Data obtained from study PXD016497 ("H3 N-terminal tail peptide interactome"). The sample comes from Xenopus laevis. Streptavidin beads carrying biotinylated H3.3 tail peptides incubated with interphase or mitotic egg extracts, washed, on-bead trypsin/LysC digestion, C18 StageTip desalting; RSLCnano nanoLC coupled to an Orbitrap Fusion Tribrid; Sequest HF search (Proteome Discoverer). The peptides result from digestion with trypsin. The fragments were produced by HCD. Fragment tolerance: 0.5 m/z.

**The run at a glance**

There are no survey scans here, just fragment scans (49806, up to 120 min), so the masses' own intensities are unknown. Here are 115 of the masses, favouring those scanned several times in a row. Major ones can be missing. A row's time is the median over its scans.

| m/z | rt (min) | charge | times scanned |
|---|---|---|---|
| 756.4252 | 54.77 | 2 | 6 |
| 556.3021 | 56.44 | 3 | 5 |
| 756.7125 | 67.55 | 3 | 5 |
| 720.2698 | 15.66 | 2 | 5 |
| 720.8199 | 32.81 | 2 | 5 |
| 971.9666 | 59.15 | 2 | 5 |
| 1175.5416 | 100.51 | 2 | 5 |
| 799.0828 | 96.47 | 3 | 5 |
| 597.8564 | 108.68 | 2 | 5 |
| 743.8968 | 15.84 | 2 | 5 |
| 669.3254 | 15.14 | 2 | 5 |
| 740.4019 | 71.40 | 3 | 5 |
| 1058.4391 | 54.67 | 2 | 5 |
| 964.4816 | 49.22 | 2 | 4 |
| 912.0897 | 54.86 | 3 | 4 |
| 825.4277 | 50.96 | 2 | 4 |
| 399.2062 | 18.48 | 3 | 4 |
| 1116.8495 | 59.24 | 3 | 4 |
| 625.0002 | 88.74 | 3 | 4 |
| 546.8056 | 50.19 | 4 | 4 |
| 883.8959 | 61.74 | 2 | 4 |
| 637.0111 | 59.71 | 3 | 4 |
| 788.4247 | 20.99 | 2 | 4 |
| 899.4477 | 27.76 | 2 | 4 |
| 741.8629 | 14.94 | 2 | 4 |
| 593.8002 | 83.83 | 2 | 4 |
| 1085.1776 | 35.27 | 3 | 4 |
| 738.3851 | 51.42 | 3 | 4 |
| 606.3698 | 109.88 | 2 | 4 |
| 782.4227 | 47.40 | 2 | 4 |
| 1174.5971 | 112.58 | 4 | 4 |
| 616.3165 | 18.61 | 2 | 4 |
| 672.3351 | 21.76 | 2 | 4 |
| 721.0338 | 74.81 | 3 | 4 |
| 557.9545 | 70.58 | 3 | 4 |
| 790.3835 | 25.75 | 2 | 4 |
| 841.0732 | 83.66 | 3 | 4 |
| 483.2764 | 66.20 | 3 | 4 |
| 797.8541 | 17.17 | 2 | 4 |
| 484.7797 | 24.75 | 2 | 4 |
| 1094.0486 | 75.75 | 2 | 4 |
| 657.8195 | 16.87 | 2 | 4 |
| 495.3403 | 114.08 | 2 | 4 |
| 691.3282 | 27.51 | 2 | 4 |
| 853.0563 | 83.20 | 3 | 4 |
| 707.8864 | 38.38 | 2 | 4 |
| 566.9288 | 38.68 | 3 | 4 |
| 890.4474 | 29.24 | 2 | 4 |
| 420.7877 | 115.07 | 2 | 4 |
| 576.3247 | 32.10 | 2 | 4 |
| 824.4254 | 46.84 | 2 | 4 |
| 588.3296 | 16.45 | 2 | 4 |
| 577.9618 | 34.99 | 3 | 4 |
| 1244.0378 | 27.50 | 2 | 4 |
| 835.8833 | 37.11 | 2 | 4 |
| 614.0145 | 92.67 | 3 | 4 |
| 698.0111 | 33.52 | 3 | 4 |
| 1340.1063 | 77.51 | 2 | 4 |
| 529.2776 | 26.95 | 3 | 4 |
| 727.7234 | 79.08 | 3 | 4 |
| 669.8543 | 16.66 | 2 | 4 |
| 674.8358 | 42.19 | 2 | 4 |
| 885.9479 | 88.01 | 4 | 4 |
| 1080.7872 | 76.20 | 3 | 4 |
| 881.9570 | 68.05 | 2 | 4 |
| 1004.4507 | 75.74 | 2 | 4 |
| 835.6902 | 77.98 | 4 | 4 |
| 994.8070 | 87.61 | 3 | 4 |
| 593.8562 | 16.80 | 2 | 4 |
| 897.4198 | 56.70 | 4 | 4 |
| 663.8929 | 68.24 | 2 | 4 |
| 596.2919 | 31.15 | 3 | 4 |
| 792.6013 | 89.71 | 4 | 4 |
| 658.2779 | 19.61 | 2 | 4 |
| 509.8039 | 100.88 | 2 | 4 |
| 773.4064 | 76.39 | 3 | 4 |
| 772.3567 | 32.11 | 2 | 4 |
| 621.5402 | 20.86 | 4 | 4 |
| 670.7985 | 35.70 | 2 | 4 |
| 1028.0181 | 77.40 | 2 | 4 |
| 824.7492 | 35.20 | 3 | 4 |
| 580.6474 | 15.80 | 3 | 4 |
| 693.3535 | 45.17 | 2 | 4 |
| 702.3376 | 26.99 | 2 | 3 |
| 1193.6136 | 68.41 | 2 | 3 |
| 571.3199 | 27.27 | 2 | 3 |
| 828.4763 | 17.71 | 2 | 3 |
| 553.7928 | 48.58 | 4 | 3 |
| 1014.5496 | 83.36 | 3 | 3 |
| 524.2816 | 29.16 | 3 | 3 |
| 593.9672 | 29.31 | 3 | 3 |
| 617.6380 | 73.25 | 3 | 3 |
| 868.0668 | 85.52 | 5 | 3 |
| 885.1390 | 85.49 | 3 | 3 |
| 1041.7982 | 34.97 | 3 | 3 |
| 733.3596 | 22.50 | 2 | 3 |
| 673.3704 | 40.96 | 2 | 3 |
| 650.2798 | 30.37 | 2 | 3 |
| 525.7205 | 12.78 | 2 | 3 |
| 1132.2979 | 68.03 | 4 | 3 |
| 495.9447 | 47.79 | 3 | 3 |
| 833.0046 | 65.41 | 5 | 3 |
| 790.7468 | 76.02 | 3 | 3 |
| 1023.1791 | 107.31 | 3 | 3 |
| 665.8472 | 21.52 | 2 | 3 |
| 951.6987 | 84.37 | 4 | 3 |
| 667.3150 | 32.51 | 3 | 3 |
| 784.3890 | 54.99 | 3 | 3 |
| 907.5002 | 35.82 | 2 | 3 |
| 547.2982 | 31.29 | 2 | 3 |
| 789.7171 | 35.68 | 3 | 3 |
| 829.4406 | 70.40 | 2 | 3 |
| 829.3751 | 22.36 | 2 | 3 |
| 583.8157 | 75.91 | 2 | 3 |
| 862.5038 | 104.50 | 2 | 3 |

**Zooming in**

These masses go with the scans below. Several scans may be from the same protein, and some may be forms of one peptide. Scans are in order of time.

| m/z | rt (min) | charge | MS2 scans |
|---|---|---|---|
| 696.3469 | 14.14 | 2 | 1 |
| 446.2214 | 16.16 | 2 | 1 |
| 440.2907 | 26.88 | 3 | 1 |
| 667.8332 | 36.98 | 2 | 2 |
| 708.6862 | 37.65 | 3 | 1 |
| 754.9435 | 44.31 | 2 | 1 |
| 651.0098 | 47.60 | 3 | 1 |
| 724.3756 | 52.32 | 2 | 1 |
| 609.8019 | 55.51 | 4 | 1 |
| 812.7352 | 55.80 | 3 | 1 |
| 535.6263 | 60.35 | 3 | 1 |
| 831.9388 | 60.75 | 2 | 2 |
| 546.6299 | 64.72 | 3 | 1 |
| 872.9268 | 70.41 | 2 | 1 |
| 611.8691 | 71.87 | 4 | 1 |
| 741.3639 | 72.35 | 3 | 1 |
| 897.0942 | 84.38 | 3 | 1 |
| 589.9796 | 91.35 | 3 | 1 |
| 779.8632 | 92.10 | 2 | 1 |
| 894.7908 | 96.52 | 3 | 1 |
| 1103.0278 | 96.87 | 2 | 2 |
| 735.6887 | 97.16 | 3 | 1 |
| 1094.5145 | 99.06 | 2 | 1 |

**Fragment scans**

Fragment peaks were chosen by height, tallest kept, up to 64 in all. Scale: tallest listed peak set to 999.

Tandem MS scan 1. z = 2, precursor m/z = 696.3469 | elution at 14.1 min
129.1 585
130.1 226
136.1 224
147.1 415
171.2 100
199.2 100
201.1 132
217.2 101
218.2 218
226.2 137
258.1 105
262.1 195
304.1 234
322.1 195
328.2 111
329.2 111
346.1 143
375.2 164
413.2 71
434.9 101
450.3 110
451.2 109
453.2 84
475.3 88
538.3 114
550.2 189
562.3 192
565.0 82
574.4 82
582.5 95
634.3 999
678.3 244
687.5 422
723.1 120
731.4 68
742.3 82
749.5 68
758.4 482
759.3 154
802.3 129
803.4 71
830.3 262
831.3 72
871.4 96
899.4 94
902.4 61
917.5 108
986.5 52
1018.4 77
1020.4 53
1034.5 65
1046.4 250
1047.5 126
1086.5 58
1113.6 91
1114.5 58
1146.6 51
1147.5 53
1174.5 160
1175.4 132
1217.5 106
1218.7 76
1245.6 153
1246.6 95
Putative IDs:
#1 RGFSADPVSEQAK [0.99]
Assigned peaks: 147.1: y1, 218.2: y2, 346.1: y3, 475.3: y4, 562.3: y5, 758.4: y7, 634.3: b6, 731.4: b7, 830.3: b8, 917.5: b9, 1046.4: b10, 1174.5: b11, 1245.6: b12, 201.1: y2-NH3, 328.2: y3-H2O, 899.4: b9-H2O, 129.1: a1, 802.3: a8, 1018.4: a10, 1146.6: a11, 1217.5: y12-H2O or a12, 687.5: prec-H2O^2+, 759.3: y7 13C, 831.3: b8 13C, 1047.5: b10 13C, 1175.4: b11 13C, 1246.6: b12 13C

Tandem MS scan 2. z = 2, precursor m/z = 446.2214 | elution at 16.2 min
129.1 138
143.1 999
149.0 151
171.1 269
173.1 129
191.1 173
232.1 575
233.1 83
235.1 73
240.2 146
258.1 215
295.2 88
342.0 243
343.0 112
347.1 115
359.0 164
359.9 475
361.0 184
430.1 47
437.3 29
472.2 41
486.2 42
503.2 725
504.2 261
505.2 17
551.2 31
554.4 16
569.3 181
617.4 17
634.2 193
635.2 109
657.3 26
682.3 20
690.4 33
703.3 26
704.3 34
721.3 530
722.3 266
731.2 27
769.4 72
Putative IDs:
#1 GLSMGVDGR [0.99]
Assigned peaks: 232.1: y2, 347.1: y3, 503.2: y5, 634.2: y6, 721.3: y7, 171.1: b2, 258.1: b3, 486.2: y5-NH3, 703.3: y7-H2O, 704.3: y7-NH3, 240.2: b3-H2O, 143.1: a2, 437.3: prec-H2O^2+, 504.2: y5 13C, 722.3: y7 13C

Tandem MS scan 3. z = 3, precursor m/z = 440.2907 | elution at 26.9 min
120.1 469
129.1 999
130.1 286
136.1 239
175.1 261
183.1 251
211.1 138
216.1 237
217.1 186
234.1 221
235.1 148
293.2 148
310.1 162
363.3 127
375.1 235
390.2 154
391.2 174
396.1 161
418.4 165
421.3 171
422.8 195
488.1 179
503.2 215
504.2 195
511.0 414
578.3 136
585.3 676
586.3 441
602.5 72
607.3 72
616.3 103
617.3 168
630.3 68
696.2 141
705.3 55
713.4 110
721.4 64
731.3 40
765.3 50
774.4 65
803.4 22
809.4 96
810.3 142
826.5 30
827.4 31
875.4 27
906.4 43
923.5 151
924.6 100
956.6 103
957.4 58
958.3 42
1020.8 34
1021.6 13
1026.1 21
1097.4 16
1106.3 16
Putative IDs:
#1 KGLPPIKPIISR [0.99]
Assigned peaks: 175.1: y1, 375.1: y3, 488.1: y4, 585.3: y5, 293.2: y5^2+, 713.4: y6, 826.5: y7, 923.5: y8, 1020.8: y9, 511.0: y9^2+, 396.1: b4, 906.4: y8-NH3, 924.6: y8 13C, 1021.6: y9 13C

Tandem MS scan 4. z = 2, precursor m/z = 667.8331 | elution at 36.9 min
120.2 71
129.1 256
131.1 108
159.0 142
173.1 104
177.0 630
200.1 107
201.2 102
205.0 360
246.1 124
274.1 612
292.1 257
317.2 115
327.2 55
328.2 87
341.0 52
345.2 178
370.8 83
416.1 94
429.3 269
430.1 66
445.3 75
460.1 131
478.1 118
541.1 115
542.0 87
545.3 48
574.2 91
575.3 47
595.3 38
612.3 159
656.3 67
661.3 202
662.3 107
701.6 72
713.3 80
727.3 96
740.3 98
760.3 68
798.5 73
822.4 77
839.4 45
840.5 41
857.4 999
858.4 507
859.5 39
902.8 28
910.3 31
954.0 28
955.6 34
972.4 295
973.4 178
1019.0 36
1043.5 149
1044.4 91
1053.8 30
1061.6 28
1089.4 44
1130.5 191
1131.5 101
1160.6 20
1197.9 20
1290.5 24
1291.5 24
Putative IDs:
#1 GFSADPVSEQAKV [0.99]
Assigned peaks: 246.1: y2, 317.2: y3, 445.3: y4, 574.2: y5, 661.3: y6, 760.3: y7, 857.4: y8, 429.3: y8^2+, 972.4: y9, 1043.5: y10, 1130.5: y11, 205.0: b2, 292.1: b3, 478.1: b5, 1089.4: b11, 839.4: y8-H2O, 274.1: b3-H2O, 345.2: b4-H2O, 460.1: b5-H2O, 656.3: b7-H2O, 177.0: a2, 662.3: y6 13C, 858.4: y8 13C, 973.4: y9 13C, 1044.4: y10 13C, 1131.5: y11 13C

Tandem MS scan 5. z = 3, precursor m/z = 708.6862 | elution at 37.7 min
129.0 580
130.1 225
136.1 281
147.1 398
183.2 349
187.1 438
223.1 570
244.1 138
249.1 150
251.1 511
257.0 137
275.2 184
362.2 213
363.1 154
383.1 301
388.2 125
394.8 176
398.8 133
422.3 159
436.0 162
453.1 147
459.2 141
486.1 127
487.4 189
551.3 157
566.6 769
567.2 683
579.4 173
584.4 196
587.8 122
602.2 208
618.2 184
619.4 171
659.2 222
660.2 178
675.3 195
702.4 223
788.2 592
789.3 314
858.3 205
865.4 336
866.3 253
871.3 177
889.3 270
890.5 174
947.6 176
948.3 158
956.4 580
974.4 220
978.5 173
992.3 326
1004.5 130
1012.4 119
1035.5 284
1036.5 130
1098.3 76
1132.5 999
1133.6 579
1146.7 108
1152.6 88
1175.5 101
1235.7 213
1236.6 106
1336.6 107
Putative IDs:
#1 HITSYGETCPGLDQYAIKK [0.99]
Assigned peaks: 147.1: y1, 275.2: y2, 388.2: y3, 459.2: y4, 865.4: y7, 978.5: y8, 1035.5: y9, 1132.5: y10, 566.6: y10^2+, 1235.7: y11, 618.2: y11^2+, 1336.6: y12, 251.1: b2, 602.2: b5, 659.2: b6, 788.2: b7, 394.8: b7^2+, 889.3: b8, 992.3: b9, 129.0: y1-H2O, 257.0: y2-H2O, 871.3: b8-H2O, 223.1: a2, 136.1: imm(Y), 789.3: b7 13C, 1036.5: y9 13C, 1133.6: y10 13C, 1236.6: y11 13C

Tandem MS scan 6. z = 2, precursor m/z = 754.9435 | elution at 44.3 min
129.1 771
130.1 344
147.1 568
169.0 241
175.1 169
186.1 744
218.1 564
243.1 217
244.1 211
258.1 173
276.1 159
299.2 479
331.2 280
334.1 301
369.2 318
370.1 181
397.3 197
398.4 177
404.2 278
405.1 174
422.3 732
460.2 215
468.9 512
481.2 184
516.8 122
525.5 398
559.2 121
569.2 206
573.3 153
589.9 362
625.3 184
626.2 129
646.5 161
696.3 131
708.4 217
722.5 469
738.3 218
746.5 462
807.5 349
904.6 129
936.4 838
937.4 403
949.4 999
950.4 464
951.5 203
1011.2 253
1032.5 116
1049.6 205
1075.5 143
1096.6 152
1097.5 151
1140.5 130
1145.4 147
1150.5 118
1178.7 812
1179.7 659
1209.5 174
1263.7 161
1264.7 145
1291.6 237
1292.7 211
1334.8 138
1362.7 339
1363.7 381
Putative IDs:
#1 RLVPGGGAVEIELAK [0.99]
Assigned peaks: 147.1: y1, 218.1: y2, 331.2: y3, 460.2: y4, 573.3: y5, 1140.5: y12, 369.2: b3, 708.4: b8, 807.5: b9, 404.2: b9^2+, 936.4: b10, 468.9: b10^2+, 1049.6: b11, 525.5: b11^2+, 1178.7: b12, 589.9: b12^2+, 1291.6: b13, 646.5: b13^2+, 1362.7: b14, 1032.5: b11-NH3, 129.1: a1, 1263.7: a13, 1334.8: y14-H2O or a14, 937.4: b10 13C, 1179.7: b12 13C, 1292.7: b13 13C

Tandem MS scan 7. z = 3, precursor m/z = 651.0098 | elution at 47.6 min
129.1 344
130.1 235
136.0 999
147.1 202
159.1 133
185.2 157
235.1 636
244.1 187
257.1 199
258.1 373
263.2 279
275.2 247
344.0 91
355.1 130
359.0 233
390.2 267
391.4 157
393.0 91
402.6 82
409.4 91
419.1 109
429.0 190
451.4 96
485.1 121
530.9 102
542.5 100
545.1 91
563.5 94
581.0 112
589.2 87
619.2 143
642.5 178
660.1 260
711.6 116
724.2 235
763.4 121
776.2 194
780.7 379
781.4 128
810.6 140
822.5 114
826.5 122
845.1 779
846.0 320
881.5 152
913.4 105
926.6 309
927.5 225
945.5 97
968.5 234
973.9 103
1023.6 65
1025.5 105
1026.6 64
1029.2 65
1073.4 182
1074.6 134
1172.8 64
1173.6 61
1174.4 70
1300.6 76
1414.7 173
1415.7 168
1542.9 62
Putative IDs:
#1 VYELQASRVSSDLIDQK [0.99]
Assigned peaks: 147.1: y1, 275.2: y2, 390.2: y3, 581.0: y10^2+, 660.1: y12^2+, 724.2: y13^2+, 780.7: y14^2+, 845.1: y15^2+, 926.6: y16^2+, 263.2: b2, 781.4: b14^2+, 129.1: y1-H2O, 257.1: y2-H2O, 1300.6: y12-H2O, 1542.9: y14-NH3, 235.1: a2, 763.4: a7, 136.0: imm(Y)

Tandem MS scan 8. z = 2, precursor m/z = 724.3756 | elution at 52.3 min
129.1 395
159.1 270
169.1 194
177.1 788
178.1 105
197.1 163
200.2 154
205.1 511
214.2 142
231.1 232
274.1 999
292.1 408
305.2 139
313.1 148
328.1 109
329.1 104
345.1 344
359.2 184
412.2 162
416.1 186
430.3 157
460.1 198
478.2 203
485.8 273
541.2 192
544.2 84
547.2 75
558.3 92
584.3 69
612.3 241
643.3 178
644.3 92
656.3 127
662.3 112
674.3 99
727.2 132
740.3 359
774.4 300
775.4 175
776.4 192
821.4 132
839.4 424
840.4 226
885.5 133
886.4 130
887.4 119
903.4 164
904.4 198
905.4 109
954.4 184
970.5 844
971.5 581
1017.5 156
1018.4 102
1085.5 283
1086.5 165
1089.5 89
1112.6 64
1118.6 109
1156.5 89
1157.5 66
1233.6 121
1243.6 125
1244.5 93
Compared with scan 4, this peptide measures about 113.09 Da heavier. Shared peaks include scan 4's b2, b3, b5 and b11. Moved by the same mass: scan 4's y2 to 359.2 (y3 here), y3 to 430.3 (y4 here), y4 to 558.3 (y5 here), y6 to 774.4 (y7 here), y8 to 970.5 (y9 here).
Putative IDs:
#1 GFSADPVSEQAKVI [0.99]
Assigned peaks: 231.1: y2, 359.2: y3, 430.3: y4, 558.3: y5, 774.4: y7, 970.5: y9, 485.8: y9^2+, 1085.5: y10, 1156.5: y11, 1243.6: y12, 205.1: b2, 292.1: b3, 478.2: b5, 674.3: b7, 1089.5: b11, 412.2: y4-H2O, 274.1: b3-H2O, 345.1: b4-H2O, 460.1: b5-H2O, 656.3: b7-H2O, 177.1: a2, 547.2: a6, 775.4: y7 13C, 971.5: y9 13C, 1086.5: y10 13C, 1157.5: y11 13C, 1244.5: y12 13C

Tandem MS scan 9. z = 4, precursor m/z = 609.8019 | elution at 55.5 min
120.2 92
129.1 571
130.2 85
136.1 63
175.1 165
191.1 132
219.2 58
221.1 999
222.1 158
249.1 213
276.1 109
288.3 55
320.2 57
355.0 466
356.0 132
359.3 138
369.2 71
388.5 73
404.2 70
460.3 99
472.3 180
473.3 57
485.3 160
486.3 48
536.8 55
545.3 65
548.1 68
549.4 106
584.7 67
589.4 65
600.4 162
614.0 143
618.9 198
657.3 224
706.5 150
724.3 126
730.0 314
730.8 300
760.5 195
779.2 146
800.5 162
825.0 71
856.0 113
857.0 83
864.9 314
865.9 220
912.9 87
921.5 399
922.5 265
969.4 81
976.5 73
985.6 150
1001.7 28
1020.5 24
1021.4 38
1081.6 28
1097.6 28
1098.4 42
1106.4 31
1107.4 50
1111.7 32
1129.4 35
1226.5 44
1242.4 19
Putative IDs:
#1 TFAFKIEDEEEKCEHQLALR [0.99]
Assigned peaks: 175.1: y1, 288.3: y2, 359.3: y3, 472.3: y4, 600.4: y5, 369.2: y6^2+, 969.4: y8, 485.3: y8^2+, 1097.6: y9, 549.4: y9^2+, 1226.5: y10, 614.0: y10^2+, 800.5: y13^2+, 864.9: y14^2+, 921.5: y15^2+, 985.6: y16^2+, 657.3: y16^3+, 706.5: y17^3+, 730.0: y18^3+, 779.2: y19^3+, 249.1: b2, 320.2: b3, 355.0: b6^2+, 1081.6: b9, 856.0: y14-H2O^2+, 976.5: y16-H2O^2+, 221.1: a2, 120.2: imm(F), 473.3: y4 13C

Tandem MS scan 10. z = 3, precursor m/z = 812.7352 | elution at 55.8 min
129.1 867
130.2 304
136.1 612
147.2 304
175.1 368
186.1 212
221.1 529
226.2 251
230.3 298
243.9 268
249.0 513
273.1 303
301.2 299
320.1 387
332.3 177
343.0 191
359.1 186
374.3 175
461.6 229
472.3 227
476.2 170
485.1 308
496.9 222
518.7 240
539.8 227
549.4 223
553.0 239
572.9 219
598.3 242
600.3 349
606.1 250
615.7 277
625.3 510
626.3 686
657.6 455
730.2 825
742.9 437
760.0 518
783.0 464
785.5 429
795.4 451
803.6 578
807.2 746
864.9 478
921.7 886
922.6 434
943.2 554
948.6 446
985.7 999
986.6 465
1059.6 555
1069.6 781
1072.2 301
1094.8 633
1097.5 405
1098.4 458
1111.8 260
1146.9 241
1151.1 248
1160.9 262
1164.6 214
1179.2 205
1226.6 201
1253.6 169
Same neutral mass as scan 9, at another charge and at about the same time. Recurring here: scan 9's y9, y9^2+, y10, y14^2+, y15^2+, y16^2+, y16^3+ and y18^3+.
Putative IDs:
#1 TFAFKIEDEEEKCEHQLALR [0.99]
Assigned peaks: 175.1: y1, 359.1: y3, 472.3: y4, 600.3: y5, 1097.5: y9, 549.4: y9^2+, 1226.6: y10, 742.9: y12^2+, 864.9: y14^2+, 921.7: y15^2+, 985.7: y16^2+, 657.6: y16^3+, 1094.8: y18^2+, 730.2: y18^3+, 249.0: b2, 320.1: b3, 606.1: b10^2+, 221.1: a2

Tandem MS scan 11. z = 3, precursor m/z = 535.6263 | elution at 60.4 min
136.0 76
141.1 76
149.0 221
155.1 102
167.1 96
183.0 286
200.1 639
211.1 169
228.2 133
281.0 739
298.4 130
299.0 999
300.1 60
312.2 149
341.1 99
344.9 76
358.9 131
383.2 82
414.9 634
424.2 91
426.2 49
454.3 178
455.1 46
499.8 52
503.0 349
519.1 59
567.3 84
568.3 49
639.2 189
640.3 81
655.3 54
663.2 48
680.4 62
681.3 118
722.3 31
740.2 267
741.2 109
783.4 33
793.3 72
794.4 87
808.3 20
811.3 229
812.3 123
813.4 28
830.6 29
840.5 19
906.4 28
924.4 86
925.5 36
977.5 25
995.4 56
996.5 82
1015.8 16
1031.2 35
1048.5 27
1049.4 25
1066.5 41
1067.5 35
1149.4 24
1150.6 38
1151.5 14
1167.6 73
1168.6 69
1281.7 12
Putative IDs:
#1 NLPLTAALATSQNYK [0.99]
Assigned peaks: 424.2: y3, 639.2: y5, 740.2: y6, 811.3: y7, 924.4: y8, 995.4: y9, 1066.5: y10, 1167.6: y11, 228.2: b2, 681.3: b7, 341.1: b7^2+, 794.4: b8, 722.3: y6-H2O, 793.3: y7-H2O, 906.4: y8-H2O, 977.5: y9-H2O, 1048.5: y10-H2O, 1150.6: y11-NH3, 680.4: y13-H2O^2+, 211.1: b2-NH3, 200.1: a2, 136.0: imm(Y), 640.3: y5 13C, 741.2: y6 13C, 812.3: y7 13C, 925.5: y8 13C, 1067.5: y10 13C, 1151.5: y11-NH3 13C

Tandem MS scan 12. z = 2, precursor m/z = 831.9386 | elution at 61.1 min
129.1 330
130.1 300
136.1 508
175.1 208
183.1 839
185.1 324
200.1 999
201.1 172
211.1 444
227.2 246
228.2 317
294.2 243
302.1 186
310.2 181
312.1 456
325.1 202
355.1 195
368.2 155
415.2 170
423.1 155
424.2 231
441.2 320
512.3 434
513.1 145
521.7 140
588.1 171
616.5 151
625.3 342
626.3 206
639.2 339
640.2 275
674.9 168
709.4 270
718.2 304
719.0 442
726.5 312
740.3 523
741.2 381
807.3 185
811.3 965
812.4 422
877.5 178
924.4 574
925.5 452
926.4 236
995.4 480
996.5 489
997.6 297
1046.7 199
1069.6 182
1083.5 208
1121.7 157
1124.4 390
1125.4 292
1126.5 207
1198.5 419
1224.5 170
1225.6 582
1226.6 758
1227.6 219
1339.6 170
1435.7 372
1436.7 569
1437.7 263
Putative IDs:
#1 NLPLTEALATSQNYK [0.99]
Assigned peaks: 310.2: y2, 424.2: y3, 639.2: y5, 740.3: y6, 811.3: y7, 924.4: y8, 995.4: y9, 1124.4: y10, 1225.6: y11, 1435.7: y13, 718.2: y13^2+, 228.2: b2, 325.1: b3, 129.1: y1-H2O, 709.4: y13-H2O^2+, 211.1: b2-NH3, 200.1: a2, 136.1: imm(Y), 812.4: y7 13C, 1125.4: y10 13C

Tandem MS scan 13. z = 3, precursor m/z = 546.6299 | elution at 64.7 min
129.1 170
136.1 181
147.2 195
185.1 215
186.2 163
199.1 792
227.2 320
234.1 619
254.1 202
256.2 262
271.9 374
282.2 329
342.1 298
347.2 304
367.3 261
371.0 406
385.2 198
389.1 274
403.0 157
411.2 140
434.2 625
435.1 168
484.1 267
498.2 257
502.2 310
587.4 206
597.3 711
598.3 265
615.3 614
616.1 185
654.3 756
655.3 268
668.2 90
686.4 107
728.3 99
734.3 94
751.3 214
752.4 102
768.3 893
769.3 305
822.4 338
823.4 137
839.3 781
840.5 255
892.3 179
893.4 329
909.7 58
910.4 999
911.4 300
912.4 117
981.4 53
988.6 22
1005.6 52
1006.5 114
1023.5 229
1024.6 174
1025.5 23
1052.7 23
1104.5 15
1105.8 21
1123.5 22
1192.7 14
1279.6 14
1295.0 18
Putative IDs:
#1 LLDSSVIAANGYSLSK [0.99]
Assigned peaks: 147.2: y1, 234.1: y2, 347.2: y3, 434.2: y4, 597.3: y5, 654.3: y6, 768.3: y7, 385.2: y7^2+, 839.3: y8, 910.4: y9, 1023.5: y10, 227.2: b2, 342.1: b3, 615.3: b6, 728.3: b7, 129.1: y1-H2O, 751.3: y7-NH3, 1005.6: y10-H2O, 1006.5: y10-NH3, 498.2: b5-H2O, 199.1: a2, 411.2: b4-H2O or y8-H2O^2+, 136.1: imm(Y), 435.1: y4 13C, 598.3: y5 13C, 616.1: b6 13C, 655.3: y6 13C, 752.4: y7-NH3 13C, 769.3: y7 13C, 840.5: y8 13C, 911.4: y9 13C, 1024.6: y10 13C

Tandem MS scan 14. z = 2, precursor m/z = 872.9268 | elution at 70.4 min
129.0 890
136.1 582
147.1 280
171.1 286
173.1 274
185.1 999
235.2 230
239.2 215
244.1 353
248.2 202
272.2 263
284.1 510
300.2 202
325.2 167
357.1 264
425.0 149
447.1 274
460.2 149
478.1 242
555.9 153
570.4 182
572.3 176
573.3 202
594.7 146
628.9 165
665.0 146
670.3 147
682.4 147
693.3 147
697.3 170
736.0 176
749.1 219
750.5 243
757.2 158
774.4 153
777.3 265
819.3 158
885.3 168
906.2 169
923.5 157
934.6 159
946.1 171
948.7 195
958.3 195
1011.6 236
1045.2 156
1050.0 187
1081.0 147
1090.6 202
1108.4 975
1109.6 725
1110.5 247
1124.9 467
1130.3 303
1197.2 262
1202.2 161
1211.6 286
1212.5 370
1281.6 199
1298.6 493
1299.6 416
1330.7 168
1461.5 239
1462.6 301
Putative IDs:
#1 IAVYSCPFDGTITETK [0.99]
Assigned peaks: 147.1: y1, 248.2: y2, 478.1: y4, 1011.6: y9, 1108.4: y10, 1211.6: y11, 1298.6: y12, 1461.5: y13, 185.1: b2, 284.1: b3, 447.1: b4, 129.0: y1-H2O, 460.2: y4-H2O, 573.3: y5-H2O, 136.1: imm(Y), 1109.6: y10 13C, 1299.6: y12 13C

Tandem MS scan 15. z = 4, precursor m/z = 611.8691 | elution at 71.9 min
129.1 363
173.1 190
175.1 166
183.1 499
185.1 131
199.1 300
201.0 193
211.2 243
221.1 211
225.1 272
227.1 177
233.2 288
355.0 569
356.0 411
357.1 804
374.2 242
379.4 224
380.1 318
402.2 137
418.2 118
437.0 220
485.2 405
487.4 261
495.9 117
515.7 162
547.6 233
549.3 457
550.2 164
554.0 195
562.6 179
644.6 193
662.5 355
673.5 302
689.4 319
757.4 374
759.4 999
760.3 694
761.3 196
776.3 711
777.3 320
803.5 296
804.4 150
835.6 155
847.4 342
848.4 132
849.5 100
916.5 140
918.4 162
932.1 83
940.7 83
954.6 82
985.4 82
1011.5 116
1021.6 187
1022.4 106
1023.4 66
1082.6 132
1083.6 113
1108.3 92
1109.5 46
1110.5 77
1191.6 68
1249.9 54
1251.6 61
Putative IDs:
#1 HSVIKPINTPFKPLLPIFINR [0.99]
Assigned peaks: 175.1: y1, 402.2: y3, 549.3: y4, 759.4: y6, 380.1: y6^2+, 985.4: y8, 1082.6: y9, 835.6: y14^2+, 940.7: y16^2+, 1110.5: y19^2+, 225.1: b2, 495.9: b9^2+, 662.5: y5 or b6, 757.4: b7-H2O or b20^3+, 550.2: y4 13C, 1083.6: y9 13C

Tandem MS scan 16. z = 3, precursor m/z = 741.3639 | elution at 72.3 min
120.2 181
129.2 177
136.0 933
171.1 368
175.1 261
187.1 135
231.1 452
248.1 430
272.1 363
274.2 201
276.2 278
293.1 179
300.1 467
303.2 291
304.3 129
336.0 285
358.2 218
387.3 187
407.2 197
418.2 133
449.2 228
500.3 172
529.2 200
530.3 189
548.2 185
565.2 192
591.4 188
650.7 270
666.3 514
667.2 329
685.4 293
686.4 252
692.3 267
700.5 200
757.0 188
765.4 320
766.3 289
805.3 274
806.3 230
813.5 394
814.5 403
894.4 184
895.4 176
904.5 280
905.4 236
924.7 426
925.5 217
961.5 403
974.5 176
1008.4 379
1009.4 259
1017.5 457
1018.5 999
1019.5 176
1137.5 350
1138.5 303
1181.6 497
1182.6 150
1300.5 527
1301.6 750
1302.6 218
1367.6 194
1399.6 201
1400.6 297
Putative IDs:
#1 QFVGDYLVYENEVTFDRK [0.99]
Assigned peaks: 303.2: y2, 418.2: y3, 565.2: y4, 666.3: y5, 765.4: y6, 894.4: y7, 1008.4: y8, 1137.5: y9, 1300.5: y10, 650.7: y10^2+, 1399.6: y11, 700.5: y11^2+, 757.0: y12^2+, 924.7: y15^2+, 276.2: b2, 548.2: y4-NH3, 529.2: b5-H2O, 692.3: b6-H2O, 805.3: b7-H2O, 904.5: b8-H2O, 248.1: a2, 274.2: b5^2+ or y4-H2O^2+, 120.2: imm(F), 136.0: imm(Y), 1009.4: y8 13C, 1138.5: y9 13C

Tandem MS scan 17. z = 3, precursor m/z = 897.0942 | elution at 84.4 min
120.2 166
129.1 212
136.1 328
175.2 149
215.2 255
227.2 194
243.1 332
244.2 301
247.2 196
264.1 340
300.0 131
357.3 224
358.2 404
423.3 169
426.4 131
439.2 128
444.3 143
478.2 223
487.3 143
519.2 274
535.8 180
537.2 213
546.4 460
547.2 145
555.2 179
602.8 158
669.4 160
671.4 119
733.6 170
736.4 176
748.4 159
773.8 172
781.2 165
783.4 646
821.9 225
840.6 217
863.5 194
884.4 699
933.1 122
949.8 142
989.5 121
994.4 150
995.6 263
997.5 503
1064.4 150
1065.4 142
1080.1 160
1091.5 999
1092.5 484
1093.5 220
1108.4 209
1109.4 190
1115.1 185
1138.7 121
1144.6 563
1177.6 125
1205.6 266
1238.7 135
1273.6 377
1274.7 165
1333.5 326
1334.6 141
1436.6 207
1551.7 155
Putative IDs:
#1 QYFGGFGEIENIELPMDTKTNER isolated at M+1 [0.90]
Assigned peaks: 175.2: y1, 519.2: y4, 748.4: y6, 863.5: y7, 994.4: y8, 1091.5: y9, 546.4: y9^2+, 602.8: y10^2+, 1333.5: y11, 781.2: y13^2+, 439.2: b3, 478.2: b4-H2O, 669.4: b12-H2O^2+, 264.1: a2, 120.2: imm(F), 136.1: imm(Y), 1092.5: y9 13C, 1334.6: y11 13C

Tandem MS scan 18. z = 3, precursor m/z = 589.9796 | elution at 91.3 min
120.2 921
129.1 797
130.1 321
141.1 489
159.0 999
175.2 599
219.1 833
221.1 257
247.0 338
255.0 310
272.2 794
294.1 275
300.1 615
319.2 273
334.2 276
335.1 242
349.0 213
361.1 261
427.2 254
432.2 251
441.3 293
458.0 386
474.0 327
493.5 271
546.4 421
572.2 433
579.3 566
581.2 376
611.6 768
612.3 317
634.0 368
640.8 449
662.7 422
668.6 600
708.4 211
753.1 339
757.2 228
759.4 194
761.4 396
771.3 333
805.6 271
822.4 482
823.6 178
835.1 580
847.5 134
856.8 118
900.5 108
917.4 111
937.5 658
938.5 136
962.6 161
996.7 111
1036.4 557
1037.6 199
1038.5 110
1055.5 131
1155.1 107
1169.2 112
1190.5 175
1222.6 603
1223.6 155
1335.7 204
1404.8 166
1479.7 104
Putative IDs:
#1 VFWIWVDKDFIGSR [0.99]
Assigned peaks: 175.2: y1, 319.2: y3, 432.2: y4, 579.3: y5, 822.4: y7, 937.5: y8, 1036.4: y9, 1222.6: y10, 611.6: y10^2+, 1335.7: y11, 761.4: y12^2+, 835.1: y13^2+, 247.0: b2, 546.4: b4, 474.0: b7^2+, 219.1: a2, 668.6: y11^2+ or b10^2+, 120.2: imm(F), 159.0: imm(W), 823.6: y7 13C, 938.5: y8 13C, 1037.6: y9 13C, 1223.6: y10 13C

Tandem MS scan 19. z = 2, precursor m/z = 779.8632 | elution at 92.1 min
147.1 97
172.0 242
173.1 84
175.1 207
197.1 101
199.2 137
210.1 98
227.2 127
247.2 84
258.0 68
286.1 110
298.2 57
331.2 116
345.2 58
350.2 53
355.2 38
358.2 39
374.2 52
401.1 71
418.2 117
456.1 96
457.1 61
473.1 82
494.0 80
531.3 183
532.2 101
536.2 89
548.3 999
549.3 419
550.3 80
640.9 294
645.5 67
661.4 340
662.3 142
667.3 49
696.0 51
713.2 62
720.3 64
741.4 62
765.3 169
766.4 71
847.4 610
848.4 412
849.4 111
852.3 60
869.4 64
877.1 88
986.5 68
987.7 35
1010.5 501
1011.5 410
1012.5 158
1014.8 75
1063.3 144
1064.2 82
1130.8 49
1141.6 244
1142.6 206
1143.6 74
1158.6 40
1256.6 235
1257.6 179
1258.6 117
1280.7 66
Putative IDs:
#1 GNMDMYWIPYIR [0.99]
Assigned peaks: 175.1: y1, 548.3: y4, 661.4: y5, 847.4: y6, 1010.5: y7, 1141.6: y8, 1256.6: y9, 172.0: b2, 418.2: b4, 286.1: b3-NH3, 401.1: b4-NH3, 531.3: y4-NH3 or b5-H2O, 549.3: y4 13C, 662.3: y5 13C, 848.4: y6 13C, 1011.5: y7 13C, 1142.6: y8 13C, 1257.6: y9 13C

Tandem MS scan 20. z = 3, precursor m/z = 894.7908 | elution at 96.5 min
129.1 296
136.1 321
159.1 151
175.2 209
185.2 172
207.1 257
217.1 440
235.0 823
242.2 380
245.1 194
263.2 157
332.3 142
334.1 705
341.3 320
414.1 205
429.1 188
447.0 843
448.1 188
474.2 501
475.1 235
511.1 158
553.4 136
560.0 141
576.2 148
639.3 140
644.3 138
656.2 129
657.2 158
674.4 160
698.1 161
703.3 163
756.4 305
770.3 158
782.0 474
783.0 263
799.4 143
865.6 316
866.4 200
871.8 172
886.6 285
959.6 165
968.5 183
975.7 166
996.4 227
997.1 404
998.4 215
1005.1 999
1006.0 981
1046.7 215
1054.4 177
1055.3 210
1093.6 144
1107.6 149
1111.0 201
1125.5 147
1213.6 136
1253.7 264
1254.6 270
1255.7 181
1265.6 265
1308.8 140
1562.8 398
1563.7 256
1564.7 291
Putative IDs:
#1 AYVLQVPFSDPLVEQMYLDGNKR [0.99]
Assigned peaks: 175.2: y1, 474.2: y4, 865.6: y7, 996.4: y8, 1253.7: y10, 1562.8: y13, 782.0: y13^2+, 560.0: y14^3+, 1005.1: y17^2+, 1054.4: y18^2+, 235.0: b2, 334.1: b3, 447.0: b4, 674.4: b6, 1254.6: b22^2+, 1107.6: y9-NH3, 217.1: b2-H2O, 429.1: b4-H2O, 207.1: a2, 136.1: imm(Y), 448.1: b4 13C, 866.4: y7 13C, 1563.7: y13 13C

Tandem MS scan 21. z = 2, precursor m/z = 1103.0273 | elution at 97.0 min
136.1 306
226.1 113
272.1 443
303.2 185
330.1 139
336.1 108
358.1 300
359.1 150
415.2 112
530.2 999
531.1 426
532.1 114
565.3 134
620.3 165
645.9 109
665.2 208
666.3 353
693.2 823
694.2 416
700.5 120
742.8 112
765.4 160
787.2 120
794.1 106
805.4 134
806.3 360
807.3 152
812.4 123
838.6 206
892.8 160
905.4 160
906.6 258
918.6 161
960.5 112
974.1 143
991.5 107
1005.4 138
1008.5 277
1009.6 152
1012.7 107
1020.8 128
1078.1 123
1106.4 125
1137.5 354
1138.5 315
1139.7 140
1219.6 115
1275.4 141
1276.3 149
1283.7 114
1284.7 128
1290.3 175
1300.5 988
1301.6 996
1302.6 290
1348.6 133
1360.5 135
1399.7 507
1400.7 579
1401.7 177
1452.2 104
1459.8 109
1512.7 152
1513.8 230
Against scan 16, this peptide measures about 17.03 Da lighter. Recurring here: scan 16's y4, y5, y6, y8, y9, y10, y11 and y11^2+.
Putative IDs:
#1 [Gln->pyro-Glu]-QFVGDYLVYENEVTFDRK [0.99]
Assigned peaks: 303.2: y2, 565.3: y4, 666.3: y5, 765.4: y6, 1008.5: y8, 1137.5: y9, 1300.5: y10, 1399.7: y11, 700.5: y11^2+, 1512.7: y12, 838.6: y13^2+, 974.1: y16^2+, 358.1: b3, 415.2: b4, 530.2: b5, 693.2: b6, 806.3: b7, 905.4: b8, 991.5: y8-NH3, 330.1: a3, 665.2: a6, 136.1: imm(Y), 531.1: b5 13C, 694.2: b6 13C, 807.3: b7 13C, 1009.6: y8 13C, 1138.5: y9 13C, 1301.6: y10 13C

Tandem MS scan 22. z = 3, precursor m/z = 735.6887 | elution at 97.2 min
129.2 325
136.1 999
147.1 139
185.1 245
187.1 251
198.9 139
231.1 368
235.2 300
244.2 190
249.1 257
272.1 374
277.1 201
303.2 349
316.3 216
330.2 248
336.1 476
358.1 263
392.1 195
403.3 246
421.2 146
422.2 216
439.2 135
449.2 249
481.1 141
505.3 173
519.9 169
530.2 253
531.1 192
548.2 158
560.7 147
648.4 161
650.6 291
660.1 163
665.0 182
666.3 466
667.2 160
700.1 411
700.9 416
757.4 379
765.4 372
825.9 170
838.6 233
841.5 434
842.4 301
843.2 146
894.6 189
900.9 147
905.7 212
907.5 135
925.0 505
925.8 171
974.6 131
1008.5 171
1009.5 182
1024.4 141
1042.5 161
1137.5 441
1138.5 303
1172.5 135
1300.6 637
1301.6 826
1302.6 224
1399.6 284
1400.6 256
The same neutral mass as scan 21, at another charge and at about the same time. The peaks in common include that scan's y5, y6, y8, y9, y10, y11, y11^2+ and y13^2+.
Putative IDs:
#1 [Gln->pyro-Glu]-QFVGDYLVYENEVTFDRK [0.99]
Assigned peaks: 147.1: y1, 303.2: y2, 666.3: y5, 765.4: y6, 1008.5: y8, 1137.5: y9, 1300.6: y10, 1399.6: y11, 700.1: y11^2+, 838.6: y13^2+, 358.1: b3, 530.2: b5, 129.2: y1-H2O, 548.2: y4-NH3, 231.1: a2, 330.2: a3, 894.6: b15^2+ or y7, 136.1: imm(Y), 667.2: y5 13C, 1138.5: y9 13C, 1400.6: y11 13C

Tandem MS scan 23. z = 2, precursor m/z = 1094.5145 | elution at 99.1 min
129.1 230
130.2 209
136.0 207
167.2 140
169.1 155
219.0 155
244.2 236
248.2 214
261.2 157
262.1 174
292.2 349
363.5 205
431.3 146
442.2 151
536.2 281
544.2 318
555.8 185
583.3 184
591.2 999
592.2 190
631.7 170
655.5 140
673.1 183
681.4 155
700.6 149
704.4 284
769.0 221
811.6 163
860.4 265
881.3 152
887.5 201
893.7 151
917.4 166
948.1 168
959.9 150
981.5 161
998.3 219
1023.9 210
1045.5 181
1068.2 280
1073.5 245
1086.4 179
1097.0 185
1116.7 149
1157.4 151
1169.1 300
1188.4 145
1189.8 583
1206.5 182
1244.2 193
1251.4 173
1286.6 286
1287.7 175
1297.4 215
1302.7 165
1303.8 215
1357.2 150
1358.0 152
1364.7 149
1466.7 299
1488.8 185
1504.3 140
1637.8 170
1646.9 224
Putative IDs:
#1 QYFGGFGEIENIELPMDTK [0.90]
Assigned peaks: 248.2: y2, 591.2: y5, 704.4: y6, 1189.8: y10, 1302.7: y11, 1488.8: y13, 292.2: b2, 129.1: y1-H2O, 536.2: b5-NH3, 981.5: b9-H2O, 1466.7: b13-H2O, 1086.4: prec-NH3^2+, 136.0: imm(Y), 592.2: y5 13C

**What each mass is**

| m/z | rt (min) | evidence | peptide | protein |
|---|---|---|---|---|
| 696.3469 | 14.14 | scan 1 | RGFSADPVSEQAK | a variant or close relative of zpy1.L |
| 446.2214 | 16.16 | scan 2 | GLSMGVDGR | zpy1.L |
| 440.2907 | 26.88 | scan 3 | KGLPPIKPIISR | zpy1.L |
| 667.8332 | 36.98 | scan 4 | GFSADPVSEQAKV | a variant or close relative of zpy1.L |
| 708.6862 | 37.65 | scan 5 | HITSYGETCPGLDQYAIKK | cct8.L |
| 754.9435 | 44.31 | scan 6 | RLVPGGGAVEIELAK | cct8.L |
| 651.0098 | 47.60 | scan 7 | VYELQASRVSSDLIDQK | eif3l |
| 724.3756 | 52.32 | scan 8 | GFSADPVSEQAKVI | a variant or close relative of zpy1.L |
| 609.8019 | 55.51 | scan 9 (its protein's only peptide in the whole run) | TFAFKIEDEEEKCEHQLALR | Nucleoplasmin (A0A974D7D2) (rests on one peptide) |
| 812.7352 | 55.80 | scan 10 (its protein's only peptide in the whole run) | TFAFKIEDEEEKCEHQLALR | Nucleoplasmin (A0A974D7D2) (rests on one peptide) |
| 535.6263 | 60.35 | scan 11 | NLPLTAALATSQNYK | zpy1.L |
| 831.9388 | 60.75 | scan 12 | NLPLTEALATSQNYK | a variant or close relative of zpy1.L |
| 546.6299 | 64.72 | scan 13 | LLDSSVIAANGYSLSK | a variant or close relative of zpy1.L |
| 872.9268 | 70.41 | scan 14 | IAVYSCPFDGTITETK | cct8.L |
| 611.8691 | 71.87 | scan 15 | HSVIKPINTPFKPLLPIFINR | zpy1.L |
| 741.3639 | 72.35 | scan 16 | QFVGDYLVYENEVTFDRK | zpy1.L |
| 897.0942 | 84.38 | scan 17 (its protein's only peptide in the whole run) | QYFGGFGEIENIELPMDTKTNER isolated at M+1 | hnrnpdl-b (rests on one peptide) |
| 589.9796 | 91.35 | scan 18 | VFWIWVDKDFIGSR | zpy1.L |
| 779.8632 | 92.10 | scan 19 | GNMDMYWIPYIR | a variant or close relative of zpy1.L |
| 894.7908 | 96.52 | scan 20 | AYVLQVPFSDPLVEQMYLDGNKR | zpy1.L |
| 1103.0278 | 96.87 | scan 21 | [Gln->pyro-Glu]-QFVGDYLVYENEVTFDRK | zpy1.L |
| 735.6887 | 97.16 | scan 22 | [Gln->pyro-Glu]-QFVGDYLVYENEVTFDRK | zpy1.L |
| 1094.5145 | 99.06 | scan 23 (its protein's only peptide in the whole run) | QYFGGFGEIENIELPMDTK | hnrnpdl-b (rests on one peptide) |

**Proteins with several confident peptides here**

- Scans 1, 2, 3, 4, 8, 11, 12, 13, 15, 16, 18, 19, 20, 21 and 22: 13 peptides of Uncharacterized protein zpy1.L isoform X1 (zpy1.L, A0A8J0USK1) or of its close relatives.
- Scans 5, 6 and 14: 3 peptides of T-complex protein 1 subunit theta (cct8.L, Q7ZTL5). These scans cover residues 239-254 and 407-440 of its 546 residues.
- Scans 17 and 23: 2 peptides of Heterogeneous nuclear ribonucleoprotein D-like-B (hnrnpdl-b, Q6NU14). These scans cover residues 137-159 of its 291 residues.